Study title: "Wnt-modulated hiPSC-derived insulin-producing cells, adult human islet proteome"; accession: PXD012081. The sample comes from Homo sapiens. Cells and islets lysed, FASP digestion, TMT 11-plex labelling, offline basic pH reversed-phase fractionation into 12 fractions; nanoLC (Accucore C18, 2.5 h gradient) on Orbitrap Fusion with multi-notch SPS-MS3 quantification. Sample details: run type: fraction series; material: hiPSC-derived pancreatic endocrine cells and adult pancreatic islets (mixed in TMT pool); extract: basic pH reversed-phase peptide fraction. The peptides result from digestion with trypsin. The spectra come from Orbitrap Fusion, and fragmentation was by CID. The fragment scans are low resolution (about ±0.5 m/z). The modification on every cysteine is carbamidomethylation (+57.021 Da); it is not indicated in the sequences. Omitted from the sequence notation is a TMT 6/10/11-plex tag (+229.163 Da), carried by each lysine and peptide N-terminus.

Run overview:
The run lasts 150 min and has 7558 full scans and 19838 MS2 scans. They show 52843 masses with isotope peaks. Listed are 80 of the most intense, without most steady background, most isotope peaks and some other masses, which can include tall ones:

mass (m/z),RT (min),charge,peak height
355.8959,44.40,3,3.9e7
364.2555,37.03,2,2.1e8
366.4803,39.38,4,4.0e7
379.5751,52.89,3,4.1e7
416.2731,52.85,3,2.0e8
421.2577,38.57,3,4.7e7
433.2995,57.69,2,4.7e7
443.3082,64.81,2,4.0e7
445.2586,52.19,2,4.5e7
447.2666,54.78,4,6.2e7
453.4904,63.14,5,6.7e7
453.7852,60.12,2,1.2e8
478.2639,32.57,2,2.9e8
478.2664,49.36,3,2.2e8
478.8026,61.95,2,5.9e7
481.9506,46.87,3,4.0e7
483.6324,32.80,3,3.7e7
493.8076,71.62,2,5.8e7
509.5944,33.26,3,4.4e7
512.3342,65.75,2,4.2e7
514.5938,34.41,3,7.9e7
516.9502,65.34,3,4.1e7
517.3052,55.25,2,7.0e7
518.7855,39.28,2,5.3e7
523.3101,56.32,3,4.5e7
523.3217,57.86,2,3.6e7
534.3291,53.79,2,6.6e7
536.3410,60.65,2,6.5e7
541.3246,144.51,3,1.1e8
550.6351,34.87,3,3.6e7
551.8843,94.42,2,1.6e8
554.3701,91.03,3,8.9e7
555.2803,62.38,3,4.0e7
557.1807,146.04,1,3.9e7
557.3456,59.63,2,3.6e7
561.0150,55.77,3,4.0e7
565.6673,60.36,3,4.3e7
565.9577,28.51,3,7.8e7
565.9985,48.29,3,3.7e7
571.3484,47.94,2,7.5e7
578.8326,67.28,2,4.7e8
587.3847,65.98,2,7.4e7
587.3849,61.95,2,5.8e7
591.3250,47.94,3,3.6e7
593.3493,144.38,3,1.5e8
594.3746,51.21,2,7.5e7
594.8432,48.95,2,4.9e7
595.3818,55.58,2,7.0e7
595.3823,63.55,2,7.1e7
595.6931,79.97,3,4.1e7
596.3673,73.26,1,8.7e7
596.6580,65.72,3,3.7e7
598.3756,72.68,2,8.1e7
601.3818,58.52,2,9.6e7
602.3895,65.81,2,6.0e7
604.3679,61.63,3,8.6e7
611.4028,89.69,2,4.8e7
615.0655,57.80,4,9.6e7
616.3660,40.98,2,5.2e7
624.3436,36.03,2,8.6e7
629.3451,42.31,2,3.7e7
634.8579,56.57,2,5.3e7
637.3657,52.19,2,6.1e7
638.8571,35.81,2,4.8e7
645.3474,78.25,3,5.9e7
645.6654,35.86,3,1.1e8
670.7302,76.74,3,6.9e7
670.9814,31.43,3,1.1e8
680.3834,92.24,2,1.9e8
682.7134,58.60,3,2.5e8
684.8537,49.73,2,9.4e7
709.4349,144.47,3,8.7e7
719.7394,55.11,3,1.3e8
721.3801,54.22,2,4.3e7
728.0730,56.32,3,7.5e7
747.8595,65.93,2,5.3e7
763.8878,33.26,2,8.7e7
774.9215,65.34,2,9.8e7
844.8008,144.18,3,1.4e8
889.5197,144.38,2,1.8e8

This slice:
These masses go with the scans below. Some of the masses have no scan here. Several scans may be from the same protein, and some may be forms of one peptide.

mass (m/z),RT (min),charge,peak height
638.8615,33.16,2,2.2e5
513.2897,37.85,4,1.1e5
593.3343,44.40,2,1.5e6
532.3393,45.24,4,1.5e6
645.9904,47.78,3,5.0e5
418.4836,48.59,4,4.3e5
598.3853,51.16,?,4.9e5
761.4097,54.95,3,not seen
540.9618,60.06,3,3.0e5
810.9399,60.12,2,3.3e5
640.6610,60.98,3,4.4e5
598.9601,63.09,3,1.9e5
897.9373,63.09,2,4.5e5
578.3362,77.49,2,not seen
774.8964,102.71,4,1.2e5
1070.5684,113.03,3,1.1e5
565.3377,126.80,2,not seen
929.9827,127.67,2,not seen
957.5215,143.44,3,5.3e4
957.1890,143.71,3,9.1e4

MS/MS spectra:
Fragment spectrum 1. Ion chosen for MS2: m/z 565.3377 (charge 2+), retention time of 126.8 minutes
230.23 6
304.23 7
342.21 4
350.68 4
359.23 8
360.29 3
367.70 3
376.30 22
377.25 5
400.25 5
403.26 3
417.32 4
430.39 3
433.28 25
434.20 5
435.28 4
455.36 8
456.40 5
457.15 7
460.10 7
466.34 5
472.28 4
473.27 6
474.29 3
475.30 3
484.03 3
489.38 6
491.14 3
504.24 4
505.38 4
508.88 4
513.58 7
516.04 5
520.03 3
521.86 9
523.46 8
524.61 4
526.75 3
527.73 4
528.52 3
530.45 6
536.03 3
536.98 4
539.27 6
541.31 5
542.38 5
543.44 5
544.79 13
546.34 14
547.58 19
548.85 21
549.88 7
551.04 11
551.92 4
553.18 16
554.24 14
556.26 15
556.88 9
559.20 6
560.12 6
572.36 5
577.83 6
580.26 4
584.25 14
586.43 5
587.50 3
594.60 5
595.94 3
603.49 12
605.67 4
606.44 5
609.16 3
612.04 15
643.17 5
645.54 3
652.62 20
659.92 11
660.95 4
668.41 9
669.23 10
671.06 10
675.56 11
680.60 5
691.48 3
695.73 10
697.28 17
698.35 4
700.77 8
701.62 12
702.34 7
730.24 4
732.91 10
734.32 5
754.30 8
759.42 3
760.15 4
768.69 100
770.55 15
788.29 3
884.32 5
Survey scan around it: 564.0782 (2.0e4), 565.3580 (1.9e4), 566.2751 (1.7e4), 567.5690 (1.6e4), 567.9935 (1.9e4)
Hits: unknown

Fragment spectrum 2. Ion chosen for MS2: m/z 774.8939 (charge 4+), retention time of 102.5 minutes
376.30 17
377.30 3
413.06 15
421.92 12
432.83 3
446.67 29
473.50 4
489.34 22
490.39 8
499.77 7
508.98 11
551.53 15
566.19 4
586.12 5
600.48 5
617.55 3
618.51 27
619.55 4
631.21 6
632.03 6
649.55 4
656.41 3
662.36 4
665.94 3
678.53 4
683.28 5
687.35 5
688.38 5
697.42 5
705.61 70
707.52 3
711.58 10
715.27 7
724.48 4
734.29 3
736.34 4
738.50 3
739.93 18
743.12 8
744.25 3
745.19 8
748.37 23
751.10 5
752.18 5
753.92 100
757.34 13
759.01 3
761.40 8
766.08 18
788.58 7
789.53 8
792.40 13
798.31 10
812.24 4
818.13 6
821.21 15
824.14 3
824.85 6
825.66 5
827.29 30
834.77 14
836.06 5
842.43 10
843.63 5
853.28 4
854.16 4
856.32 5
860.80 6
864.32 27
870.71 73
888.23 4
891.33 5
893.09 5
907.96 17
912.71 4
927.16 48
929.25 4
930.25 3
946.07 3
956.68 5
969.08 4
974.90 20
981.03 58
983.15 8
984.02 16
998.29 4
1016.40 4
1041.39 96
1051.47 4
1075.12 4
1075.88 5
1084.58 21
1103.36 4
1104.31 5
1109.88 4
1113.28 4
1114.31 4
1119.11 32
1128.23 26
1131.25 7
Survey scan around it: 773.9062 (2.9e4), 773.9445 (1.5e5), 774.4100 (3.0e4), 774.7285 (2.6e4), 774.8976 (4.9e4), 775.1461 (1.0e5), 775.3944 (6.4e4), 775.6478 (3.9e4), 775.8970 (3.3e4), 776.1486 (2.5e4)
Hits:
1. GCSKPLCCSCALLDSSHSELK [almost certain]
Source protein: Protein PML (PML, P29590)
Labelled peaks: y1 = 376.30 | y1 iso1 = 377.30 | y5++ = 421.92 | y2 = 489.34 | y2 iso1 = 490.39 | y7++ = 508.98 | b6++ = 551.53 | y3 = 618.51 | y3 iso1 = 619.55 | y4 = 705.61 | b8++ = 711.58 | b17+++ = 798.31 | b18+++ = 827.29 | b10++ = 834.77 | y5 = 842.43 | y5 iso1 = 843.63 | b11++ = 870.71 | b20+++ = 907.96 | b12++ = 927.16 | b14++ = 1041.39 | b15++ or b6-NH3 = 1084.58 | b16-H2O++ = 1119.11 | b16++ = 1128.23

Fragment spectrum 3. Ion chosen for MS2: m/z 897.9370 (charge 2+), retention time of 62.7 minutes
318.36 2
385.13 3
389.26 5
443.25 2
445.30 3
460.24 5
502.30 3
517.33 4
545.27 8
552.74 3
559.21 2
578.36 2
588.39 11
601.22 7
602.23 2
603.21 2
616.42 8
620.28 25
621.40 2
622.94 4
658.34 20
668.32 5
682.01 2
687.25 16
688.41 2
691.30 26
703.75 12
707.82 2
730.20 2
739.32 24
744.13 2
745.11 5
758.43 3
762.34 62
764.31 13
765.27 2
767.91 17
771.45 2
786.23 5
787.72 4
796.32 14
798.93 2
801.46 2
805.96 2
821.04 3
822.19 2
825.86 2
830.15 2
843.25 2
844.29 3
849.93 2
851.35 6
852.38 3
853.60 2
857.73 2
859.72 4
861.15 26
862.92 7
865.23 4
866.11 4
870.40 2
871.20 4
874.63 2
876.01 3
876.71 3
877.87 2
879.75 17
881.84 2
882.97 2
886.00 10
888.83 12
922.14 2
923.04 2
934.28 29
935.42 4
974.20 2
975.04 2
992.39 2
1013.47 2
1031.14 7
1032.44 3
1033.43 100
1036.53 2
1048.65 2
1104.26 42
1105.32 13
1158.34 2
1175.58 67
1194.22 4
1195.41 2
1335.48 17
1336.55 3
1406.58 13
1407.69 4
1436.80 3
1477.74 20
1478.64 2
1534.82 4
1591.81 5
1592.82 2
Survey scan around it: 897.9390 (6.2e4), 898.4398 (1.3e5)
Hits:
1. EGGQYGLVAACAAGGQG [almost certain]
Source protein: Trifunctional enzyme subunit beta, mitochondrial (HADHB, P55084)
Labelled peaks: y5 = 389.26 | a3 = 445.30 | y6 = 460.24 | b4 = 601.22 | y7 = 620.28 | y7 iso1 = 621.40 | y8 = 691.30 | y9-NH3 = 745.11 | y9 = 762.34 | b5 = 764.31 | b5 iso1 = 765.27 | y10-NH3 = 844.29 | y10 = 861.15 | prec-H2O++ = 888.83 | b7 = 934.28 | b7 iso1 = 935.42 | b8 = 1033.43 | b9 = 1104.26 | b9 iso1 = 1105.32 | b10 = 1175.58 | b11 = 1335.48 | b11 iso1 = 1336.55 | b12 = 1406.58 | b12 iso1 = 1407.69 | b13 = 1477.74 | b13 iso1 = 1478.64 | b14 = 1534.82 | b15 = 1591.81 | b15 iso1 = 1592.82

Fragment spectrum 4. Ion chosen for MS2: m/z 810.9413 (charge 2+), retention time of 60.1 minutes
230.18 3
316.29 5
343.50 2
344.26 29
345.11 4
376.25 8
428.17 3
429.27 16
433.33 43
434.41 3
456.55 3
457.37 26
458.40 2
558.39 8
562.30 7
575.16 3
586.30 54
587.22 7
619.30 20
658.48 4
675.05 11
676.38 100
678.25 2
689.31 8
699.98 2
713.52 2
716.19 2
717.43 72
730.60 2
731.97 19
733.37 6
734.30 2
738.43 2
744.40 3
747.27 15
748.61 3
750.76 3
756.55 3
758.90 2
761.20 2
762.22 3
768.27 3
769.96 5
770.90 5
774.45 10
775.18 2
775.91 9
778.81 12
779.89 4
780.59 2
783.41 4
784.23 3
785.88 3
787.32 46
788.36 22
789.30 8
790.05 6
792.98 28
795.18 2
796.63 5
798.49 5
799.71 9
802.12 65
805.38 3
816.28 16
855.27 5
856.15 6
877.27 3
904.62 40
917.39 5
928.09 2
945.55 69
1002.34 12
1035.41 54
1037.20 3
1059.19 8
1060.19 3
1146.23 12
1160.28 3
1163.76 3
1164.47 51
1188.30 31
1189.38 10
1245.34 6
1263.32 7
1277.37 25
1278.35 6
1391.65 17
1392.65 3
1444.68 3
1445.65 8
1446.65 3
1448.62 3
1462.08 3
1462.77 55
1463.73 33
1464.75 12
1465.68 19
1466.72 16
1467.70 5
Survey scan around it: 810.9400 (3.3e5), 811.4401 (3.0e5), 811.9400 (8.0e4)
Hits:
1. NIEMVEGGEGK [almost certain]
Source protein: Hexokinase HKDC1 (HKDC1, Q2TB90)
Labelled peaks: a1 = 316.29 | b1 = 344.26 | y1 = 376.25 | a2 = 429.27 | y2 = 433.33 | y2 iso1 = 434.41 | b2 = 457.37 | b2 iso1 = 458.40 | a3 = 558.39 | y3 = 562.30 | b3 = 586.30 | b3 iso1 = 587.22 | y4 = 619.30 | y5-H2O = 658.48 | y5 = 676.38 | a4 = 689.31 | b4 = 717.43 | b5-H2O = 798.49 | prec-H2O++ = 802.12 | y6 = 805.38 | b5 = 816.28 | y7 = 904.62 | b6 = 945.55 | b7 = 1002.34 | y8 = 1035.41 | y9 = 1164.47 | y10 = 1277.37 | y10 iso1 = 1278.35

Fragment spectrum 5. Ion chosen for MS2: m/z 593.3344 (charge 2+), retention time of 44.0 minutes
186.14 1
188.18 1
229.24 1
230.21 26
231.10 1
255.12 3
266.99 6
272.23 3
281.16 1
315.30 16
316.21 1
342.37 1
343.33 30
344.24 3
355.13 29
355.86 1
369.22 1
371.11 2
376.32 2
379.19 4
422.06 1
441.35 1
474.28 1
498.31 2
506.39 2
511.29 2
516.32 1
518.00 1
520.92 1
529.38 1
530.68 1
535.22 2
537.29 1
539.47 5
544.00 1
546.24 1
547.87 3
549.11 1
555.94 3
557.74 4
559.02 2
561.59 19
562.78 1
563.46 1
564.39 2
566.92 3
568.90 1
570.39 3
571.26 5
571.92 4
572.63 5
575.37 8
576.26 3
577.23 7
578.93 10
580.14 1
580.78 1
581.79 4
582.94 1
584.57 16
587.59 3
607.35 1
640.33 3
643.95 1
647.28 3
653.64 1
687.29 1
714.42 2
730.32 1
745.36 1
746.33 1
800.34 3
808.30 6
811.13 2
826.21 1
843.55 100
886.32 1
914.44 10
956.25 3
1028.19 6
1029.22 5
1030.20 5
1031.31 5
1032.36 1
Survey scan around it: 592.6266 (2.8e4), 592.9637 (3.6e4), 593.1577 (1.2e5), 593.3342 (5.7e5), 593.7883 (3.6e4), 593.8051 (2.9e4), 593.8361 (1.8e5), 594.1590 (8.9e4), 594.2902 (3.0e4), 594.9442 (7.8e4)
Hits:
1. LPVTCNPR [almost certain]
Source protein: FRAS1-related extracellular matrix protein 2 (FREM2, Q5SZK8)
Labelled peaks: y2-NH3 = 255.12 | y2 = 272.23 | a1 = 315.30 | b1 = 343.33 | b3 = 539.47 | prec-H2O++ = 584.57 | b4 = 640.33 | y5 = 647.28 | b5 = 800.34 | y7 = 843.55 | b6 = 914.44

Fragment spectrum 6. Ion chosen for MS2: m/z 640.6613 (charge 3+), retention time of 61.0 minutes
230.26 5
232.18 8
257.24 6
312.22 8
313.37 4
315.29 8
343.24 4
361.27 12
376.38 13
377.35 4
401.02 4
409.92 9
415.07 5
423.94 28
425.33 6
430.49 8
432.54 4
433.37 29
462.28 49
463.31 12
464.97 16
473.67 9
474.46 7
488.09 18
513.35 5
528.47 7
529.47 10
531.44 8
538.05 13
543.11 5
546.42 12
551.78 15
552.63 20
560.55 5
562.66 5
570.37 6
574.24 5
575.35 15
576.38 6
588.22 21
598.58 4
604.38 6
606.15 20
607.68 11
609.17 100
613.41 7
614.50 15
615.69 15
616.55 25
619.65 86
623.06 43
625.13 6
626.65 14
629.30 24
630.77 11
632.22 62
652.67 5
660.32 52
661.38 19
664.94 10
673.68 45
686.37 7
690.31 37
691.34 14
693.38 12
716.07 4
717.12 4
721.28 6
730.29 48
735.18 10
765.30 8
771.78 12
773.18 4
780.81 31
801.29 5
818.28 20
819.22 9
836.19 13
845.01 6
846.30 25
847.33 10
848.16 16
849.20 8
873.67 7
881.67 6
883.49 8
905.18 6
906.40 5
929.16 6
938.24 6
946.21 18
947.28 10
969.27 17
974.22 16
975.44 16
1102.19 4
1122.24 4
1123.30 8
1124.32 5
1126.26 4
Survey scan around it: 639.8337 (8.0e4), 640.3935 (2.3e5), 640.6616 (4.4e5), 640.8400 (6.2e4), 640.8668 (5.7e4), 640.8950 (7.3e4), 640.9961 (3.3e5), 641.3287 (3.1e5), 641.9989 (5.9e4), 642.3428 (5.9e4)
Hits:
1. TVTEWQQQDITEGR [almost certain]
Source protein: FRAS1-related extracellular matrix protein 2 (FREM2, Q5SZK8)
Labelled peaks: y2 = 232.18 | y3 = 361.27 | y7++ = 409.92 | y4 = 462.28 | y4 iso1 = 463.31 | y8++ = 473.67 | y9++ = 538.05 | b7++ = 551.78 | y5 = 575.35 | y5 iso1 = 576.38 | b8++ = 615.69 | y10++ = 630.77 | b4 = 660.32 | b4 iso1 = 661.38 | b9++ = 673.68 | y6 = 690.31 | y6 iso1 = 691.34 | b10++ = 730.29 | b11++ = 780.81 | y7 = 818.28 | y7 iso1 = 819.22 | b12++ = 845.01 | b5 = 846.30 | b5 iso1 = 847.33 | y8 = 946.21 | y8 iso1 = 947.28 | b6 = 974.22

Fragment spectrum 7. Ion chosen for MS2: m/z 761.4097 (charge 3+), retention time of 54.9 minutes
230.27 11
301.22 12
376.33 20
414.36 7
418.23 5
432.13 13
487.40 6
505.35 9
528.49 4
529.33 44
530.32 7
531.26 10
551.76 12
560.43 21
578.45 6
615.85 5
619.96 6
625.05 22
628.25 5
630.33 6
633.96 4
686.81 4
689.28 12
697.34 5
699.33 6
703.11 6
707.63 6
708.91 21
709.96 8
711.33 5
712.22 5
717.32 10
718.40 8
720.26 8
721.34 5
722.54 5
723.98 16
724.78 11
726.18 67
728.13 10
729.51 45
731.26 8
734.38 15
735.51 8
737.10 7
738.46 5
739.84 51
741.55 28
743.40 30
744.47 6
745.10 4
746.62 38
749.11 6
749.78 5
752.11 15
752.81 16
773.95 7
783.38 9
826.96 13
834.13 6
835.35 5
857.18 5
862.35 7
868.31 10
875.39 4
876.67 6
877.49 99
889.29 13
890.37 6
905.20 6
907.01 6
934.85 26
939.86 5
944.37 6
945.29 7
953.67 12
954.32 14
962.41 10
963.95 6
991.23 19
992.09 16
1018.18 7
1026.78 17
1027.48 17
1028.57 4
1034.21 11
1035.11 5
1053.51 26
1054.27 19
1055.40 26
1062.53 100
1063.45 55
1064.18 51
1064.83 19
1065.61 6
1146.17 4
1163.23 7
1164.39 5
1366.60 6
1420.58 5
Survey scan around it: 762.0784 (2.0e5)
Hits:
1. AIDTSGMEEQEKEK [almost certain]
Source protein: Protein EFR3 homolog A (EFR3A, Q14156)
Labelled peaks: b1 = 301.22 | y1 = 376.33 | b2 = 414.36 | y3++ = 432.13 | y2 = 505.35 | b3 = 529.33 | b3 iso1 = 530.32 | y10+++ = 551.76 | y5++ = 560.43 | y6++ = 625.05 | b4 = 630.33 | y7++ or a5 = 689.28 | b5-H2O = 699.33 | b5 = 717.32 | y9++ = 783.38 | y10++ = 826.96 | y11++ = 877.49 | b12++ = 889.29 | y12++ = 934.85 | b13++ = 954.32 | b11 = 1420.58

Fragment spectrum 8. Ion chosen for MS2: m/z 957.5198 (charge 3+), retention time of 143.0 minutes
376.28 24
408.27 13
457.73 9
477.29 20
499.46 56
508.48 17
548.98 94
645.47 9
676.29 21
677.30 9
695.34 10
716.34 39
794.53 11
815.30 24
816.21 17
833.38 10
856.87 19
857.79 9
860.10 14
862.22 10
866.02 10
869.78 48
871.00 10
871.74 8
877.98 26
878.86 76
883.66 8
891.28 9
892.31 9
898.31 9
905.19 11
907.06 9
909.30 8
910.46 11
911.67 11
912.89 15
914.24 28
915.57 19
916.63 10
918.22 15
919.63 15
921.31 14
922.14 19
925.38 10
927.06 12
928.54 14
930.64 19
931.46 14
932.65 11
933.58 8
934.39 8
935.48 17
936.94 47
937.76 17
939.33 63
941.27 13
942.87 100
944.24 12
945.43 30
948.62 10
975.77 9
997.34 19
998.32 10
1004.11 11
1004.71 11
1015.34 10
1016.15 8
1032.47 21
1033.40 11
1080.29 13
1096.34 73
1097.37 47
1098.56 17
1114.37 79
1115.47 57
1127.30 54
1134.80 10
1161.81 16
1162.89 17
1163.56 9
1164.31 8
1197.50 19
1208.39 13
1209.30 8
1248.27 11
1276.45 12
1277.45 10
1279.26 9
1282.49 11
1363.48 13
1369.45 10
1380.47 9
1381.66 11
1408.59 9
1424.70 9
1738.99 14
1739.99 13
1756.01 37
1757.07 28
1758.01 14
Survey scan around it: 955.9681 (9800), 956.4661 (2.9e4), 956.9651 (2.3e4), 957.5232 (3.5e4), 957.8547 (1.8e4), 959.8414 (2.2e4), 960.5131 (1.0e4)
Hits:
1. TVTNAVVTVPAYFNDSQRQ(+0.98)ATK via the M+1 peak [more likely than not]
2. TVTNAVVTVPAYFNDSQ(+0.98)RQATK via the M+1 peak [less likely]
3. TVTNAVVTVPAYFN(+0.98)DSQRQATK via the M+1 peak [less likely]
Source protein: Heat shock cognate 71 kDa protein (HSPA8, P11142)
Labelled peaks (first sequence): y1 = 376.28 | y2 = 477.29 | b4 = 645.47 | b5 = 716.34 | y11++ = 794.53 | b6 or y5-H2O = 815.30 | y5 = 833.38 | y13++ = 878.86 | b8 = 1015.34 | b9 = 1114.37 | b9 iso1 = 1115.47 | y8 = 1163.56 | y10 = 1424.70 | y13 = 1756.01 | y13 iso1 = 1757.07

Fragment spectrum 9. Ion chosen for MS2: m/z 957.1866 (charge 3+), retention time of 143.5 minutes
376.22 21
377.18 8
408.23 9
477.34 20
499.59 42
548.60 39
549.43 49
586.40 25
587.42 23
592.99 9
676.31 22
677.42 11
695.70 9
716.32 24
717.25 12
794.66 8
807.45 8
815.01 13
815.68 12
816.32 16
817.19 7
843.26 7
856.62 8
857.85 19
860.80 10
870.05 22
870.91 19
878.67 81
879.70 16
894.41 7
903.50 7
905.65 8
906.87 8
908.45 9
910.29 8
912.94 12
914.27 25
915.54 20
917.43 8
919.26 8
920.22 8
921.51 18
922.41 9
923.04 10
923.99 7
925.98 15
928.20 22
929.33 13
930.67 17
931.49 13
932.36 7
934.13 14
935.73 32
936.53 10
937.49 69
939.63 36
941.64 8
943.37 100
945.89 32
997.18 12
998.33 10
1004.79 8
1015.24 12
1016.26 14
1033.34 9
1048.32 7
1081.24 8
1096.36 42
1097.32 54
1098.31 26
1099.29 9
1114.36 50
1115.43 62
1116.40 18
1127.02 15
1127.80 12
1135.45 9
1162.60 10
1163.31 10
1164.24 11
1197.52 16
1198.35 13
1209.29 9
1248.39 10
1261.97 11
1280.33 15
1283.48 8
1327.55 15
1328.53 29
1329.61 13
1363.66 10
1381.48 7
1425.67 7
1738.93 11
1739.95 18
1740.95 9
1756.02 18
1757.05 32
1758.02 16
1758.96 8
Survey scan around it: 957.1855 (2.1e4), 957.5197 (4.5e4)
Hits:
1. TVTNAVVTVPAYFNDSQRQ(+0.98)ATK [about even]
2. TVTNAVVTVPAYFN(+0.98)DSQRQATK [less likely]
3. TVTNAVVTVPAYFNDSQR(+0.98)QATK [less likely]
4. TVTNAVVTVPAYFNDSQ(+0.98)RQATK [less likely]
The fragments leave the site open.
Source protein: Heat shock cognate 71 kDa protein (HSPA8, P11142)
Labelled peaks (first sequence): y1 = 376.22 | y1 iso1 = 377.18 | y2 = 477.34 | y3 = 548.60 | b5 = 716.32 | b5 iso1 = 717.25 | y11++ = 794.66 | y5-NH3 = 816.32 | y5-NH3 iso1 = 817.19 | y13++ = 878.67 | y14++ = 928.20 | b16-H2O++ = 945.89 | y7 = 1048.32 | b18++ = 1097.32 | b9 = 1114.36 | b20++ = 1197.52 | y13 = 1756.02

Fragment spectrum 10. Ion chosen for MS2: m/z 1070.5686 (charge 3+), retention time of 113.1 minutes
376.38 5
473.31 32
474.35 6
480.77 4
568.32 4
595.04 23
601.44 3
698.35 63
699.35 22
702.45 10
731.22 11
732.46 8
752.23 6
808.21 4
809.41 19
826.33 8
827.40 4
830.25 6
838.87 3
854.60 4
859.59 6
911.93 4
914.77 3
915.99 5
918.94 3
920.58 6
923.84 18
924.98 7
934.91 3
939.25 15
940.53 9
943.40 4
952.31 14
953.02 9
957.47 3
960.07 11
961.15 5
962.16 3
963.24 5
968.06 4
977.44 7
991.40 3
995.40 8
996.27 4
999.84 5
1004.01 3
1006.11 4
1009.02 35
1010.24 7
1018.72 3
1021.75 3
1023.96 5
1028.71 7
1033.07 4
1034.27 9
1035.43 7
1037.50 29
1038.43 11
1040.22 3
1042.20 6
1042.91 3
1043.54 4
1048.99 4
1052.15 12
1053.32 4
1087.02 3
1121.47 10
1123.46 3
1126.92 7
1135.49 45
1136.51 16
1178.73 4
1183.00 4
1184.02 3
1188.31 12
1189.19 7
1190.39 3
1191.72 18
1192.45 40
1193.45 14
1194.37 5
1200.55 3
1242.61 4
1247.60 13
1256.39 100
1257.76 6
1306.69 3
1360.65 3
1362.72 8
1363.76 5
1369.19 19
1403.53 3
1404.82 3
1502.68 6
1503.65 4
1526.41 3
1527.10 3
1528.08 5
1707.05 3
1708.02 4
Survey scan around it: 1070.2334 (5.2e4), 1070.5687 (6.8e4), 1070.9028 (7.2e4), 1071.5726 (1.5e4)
Hits: no peptide assigned

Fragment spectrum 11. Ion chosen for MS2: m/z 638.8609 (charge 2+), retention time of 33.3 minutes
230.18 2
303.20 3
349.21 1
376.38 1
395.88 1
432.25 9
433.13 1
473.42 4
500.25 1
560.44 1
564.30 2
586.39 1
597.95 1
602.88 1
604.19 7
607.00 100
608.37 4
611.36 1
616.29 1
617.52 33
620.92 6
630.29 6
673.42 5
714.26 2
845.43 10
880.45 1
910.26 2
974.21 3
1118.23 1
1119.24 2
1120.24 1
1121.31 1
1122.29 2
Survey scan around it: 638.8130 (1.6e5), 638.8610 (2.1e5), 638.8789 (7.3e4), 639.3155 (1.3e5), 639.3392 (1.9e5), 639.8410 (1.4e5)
Hits:
1. SN(+0.98)GDLSPK [almost certain]
Source protein: MARCKS-related protein (MARCKSL1, P49006)
Labelled peaks: b2 = 432.25 | b2 iso1 = 433.13 | y2 = 473.42 | b4 = 604.19 | y4 = 673.42 | y6 = 845.43

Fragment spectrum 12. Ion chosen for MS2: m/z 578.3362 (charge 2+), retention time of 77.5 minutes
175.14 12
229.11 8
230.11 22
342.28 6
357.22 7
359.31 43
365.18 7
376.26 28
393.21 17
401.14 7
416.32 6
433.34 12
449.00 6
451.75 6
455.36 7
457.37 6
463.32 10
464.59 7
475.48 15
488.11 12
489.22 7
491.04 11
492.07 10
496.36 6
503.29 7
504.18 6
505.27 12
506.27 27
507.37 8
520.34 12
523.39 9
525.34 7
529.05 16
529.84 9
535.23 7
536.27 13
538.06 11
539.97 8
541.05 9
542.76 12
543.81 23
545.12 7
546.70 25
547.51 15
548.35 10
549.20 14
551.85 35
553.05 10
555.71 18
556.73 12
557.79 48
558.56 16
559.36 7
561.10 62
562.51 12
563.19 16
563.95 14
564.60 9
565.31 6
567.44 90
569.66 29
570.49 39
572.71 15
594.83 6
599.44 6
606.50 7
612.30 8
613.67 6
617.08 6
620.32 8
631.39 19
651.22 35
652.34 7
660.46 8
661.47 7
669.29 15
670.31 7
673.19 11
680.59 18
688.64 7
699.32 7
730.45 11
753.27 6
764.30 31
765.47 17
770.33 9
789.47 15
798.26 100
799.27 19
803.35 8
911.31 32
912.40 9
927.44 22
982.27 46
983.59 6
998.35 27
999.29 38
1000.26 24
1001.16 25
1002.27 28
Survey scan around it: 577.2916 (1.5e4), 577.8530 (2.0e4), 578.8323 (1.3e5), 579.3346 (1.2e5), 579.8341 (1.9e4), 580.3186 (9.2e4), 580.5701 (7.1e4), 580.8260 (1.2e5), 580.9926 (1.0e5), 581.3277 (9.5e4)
Hits: unknown

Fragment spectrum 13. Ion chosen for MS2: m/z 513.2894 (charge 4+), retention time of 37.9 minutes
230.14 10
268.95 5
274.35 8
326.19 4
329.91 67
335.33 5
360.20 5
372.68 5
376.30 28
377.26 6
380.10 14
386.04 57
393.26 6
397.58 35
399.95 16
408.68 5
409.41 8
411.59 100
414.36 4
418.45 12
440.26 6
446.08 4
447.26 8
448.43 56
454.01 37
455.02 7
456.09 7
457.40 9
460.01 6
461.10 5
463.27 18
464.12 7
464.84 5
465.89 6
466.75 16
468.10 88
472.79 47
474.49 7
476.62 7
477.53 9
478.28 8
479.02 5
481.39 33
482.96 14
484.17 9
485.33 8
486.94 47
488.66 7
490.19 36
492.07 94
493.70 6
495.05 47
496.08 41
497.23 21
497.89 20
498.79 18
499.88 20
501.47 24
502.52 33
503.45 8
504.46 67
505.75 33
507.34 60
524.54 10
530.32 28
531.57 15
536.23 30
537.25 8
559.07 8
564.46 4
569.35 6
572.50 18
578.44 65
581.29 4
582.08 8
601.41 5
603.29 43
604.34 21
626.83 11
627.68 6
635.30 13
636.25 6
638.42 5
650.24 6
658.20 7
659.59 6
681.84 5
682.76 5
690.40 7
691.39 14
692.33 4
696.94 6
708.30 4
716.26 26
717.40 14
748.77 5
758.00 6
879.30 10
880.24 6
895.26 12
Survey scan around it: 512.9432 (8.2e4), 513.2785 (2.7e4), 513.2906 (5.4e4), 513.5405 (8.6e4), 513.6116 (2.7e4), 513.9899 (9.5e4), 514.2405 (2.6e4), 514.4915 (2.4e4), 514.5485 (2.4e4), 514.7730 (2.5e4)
Hits:
1. THSNEKPYVCK [almost certain]
Source protein: Zinc finger protein GLI1 (GLI1, P08151) (or a close relative)
Labelled peaks: y1 = 376.30 | y1 iso1 = 377.26 | b6+++ = 386.04 | b5++ or y4++ = 399.95 | y6+++ or b7+++ = 418.45 | y5++ = 448.43 | b2 = 468.10 | b8+++ = 472.79 | b9+++ = 505.75 | y2 = 536.23 | b6++ = 578.44 | y6++ or b7++ = 626.83 | y3 = 635.30 | y3 iso1 = 636.25 | y7++ = 691.39 | y5 = 895.26

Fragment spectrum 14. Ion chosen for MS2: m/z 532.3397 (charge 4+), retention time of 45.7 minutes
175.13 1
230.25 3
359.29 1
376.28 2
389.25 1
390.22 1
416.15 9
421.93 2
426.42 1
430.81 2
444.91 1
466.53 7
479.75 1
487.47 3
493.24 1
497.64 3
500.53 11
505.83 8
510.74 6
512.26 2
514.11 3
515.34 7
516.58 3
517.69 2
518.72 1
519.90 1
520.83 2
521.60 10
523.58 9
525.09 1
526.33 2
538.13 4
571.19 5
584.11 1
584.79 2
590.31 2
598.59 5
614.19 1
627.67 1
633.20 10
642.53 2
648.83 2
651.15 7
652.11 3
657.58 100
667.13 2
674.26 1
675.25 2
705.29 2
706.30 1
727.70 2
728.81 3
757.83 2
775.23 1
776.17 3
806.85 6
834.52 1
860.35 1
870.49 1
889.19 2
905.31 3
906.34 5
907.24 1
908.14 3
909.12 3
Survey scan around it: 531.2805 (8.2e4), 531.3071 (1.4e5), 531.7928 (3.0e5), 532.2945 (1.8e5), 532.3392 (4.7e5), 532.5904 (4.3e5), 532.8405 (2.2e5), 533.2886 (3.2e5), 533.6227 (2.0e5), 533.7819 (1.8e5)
Hits:
1. GEVPPKETPKK [almost certain]
Source protein: MARCKS-related protein (MARCKSL1, P49006)
Labelled peaks: y1 = 376.28 | b2 = 416.15 | b3 = 515.34 | b7++ = 598.59 | b8++ = 648.83

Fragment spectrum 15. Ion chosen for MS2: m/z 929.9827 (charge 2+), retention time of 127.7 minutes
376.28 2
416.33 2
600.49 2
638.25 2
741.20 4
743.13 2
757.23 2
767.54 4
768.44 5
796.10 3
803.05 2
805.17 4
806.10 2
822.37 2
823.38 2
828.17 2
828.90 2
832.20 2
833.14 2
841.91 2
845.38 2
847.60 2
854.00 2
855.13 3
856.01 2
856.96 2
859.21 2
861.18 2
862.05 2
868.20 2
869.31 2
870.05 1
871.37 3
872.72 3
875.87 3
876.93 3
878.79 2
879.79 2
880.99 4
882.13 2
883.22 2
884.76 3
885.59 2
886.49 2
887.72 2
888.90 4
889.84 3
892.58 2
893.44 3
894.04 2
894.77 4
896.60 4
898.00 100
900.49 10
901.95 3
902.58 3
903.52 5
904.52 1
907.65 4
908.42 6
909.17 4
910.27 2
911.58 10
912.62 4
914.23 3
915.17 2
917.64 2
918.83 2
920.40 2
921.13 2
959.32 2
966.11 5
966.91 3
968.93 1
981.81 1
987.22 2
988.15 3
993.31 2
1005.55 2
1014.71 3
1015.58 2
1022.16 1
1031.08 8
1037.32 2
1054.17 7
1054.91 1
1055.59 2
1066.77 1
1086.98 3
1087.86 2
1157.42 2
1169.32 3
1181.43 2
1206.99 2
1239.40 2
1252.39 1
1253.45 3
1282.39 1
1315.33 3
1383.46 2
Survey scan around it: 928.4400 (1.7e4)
Hits:
1. M(+15.99)VTLDSIYFQPGSR [highly likely]
Source protein: FRAS1-related extracellular matrix protein 2 (FREM2, Q5SZK8)
Labelled peaks: b6 = 892.58

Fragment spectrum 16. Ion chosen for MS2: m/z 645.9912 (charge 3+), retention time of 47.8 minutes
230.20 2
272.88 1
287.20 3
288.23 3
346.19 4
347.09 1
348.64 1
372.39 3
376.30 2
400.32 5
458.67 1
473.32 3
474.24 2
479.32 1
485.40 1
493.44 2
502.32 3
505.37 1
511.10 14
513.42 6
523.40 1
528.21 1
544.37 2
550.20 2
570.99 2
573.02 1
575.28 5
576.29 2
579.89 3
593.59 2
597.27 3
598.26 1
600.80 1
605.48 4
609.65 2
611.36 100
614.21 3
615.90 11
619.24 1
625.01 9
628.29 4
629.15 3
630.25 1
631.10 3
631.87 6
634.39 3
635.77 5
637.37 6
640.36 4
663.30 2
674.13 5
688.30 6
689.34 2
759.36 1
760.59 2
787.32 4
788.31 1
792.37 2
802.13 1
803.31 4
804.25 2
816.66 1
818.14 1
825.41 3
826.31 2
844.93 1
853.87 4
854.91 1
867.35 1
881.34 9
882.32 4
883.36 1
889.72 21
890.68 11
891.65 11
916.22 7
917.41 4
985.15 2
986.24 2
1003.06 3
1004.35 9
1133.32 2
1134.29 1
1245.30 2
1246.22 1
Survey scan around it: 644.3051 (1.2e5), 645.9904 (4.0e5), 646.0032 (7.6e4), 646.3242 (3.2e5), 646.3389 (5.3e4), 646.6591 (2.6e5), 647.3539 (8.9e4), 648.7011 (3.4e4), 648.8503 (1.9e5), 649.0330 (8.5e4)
Hits:
1. GPSGCVESLEVTCRR [almost certain]
Source protein: Glutamine--tRNA ligase (QARS1, P47897)
Labelled peaks: b1 = 287.20 | y5++ = 346.19 | y8++ = 511.10 | y10-H2O++ = 615.90 | y10++ = 625.01 | b5 = 688.30 | b5 iso1 = 689.34 | b6 = 787.32 | b6 iso1 = 788.31 | y14++ = 825.41 | b14++ = 881.34

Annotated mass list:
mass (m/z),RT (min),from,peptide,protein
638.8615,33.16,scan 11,SN(+0.98)GDLSPK,MARCKSL1
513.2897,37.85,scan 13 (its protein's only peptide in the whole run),THSNEKPYVCK,GLI1 (or a close relative) (rests on one peptide)
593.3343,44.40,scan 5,LPVTCNPR,FREM2
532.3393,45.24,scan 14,GEVPPKETPKK,MARCKSL1
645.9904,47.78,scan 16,GPSGCVESLEVTCRR,QARS1
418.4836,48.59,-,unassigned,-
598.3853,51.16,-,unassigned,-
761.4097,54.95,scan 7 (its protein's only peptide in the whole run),AIDTSGMEEQEKEK,EFR3A (rests on one peptide)
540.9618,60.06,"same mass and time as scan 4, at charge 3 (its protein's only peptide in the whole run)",NIEMVEGGEGK,HKDC1 (rests on one peptide)
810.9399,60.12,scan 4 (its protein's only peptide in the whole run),NIEMVEGGEGK,HKDC1 (rests on one peptide)
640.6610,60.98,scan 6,TVTEWQQQDITEGR,FREM2
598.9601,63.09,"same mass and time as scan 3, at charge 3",EGGQYGLVAACAAGGQG,HADHB
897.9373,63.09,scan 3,EGGQYGLVAACAAGGQG,HADHB
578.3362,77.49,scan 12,unassigned,-
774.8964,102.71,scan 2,GCSKPLCCSCALLDSSHSELK,PML
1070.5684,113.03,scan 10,unassigned,-
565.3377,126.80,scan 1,unassigned,-
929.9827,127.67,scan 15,M(+15.99)VTLDSIYFQPGSR,FREM2
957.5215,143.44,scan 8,TVTNAVVTVPAYFNDSQRQ(+0.98)ATK via the M+1 peak (uncertain),HSPA8
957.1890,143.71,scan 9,TVTNAVVTVPAYFNDSQRQ(+0.98)ATK (site uncertain),HSPA8

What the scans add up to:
- Scans 5, 6 and 15: 3 peptides of FRAS1-related extracellular matrix protein 2 (FREM2, Q5SZK8). These scans cover residues 639-652, 2464-2477 and 2828-2835 of its 3169 residues.
- Scans 11 and 14: 2 peptides of MARCKS-related protein (MARCKSL1, P49006). These scans cover residues 36-43 and 78-88 of its 195 residues.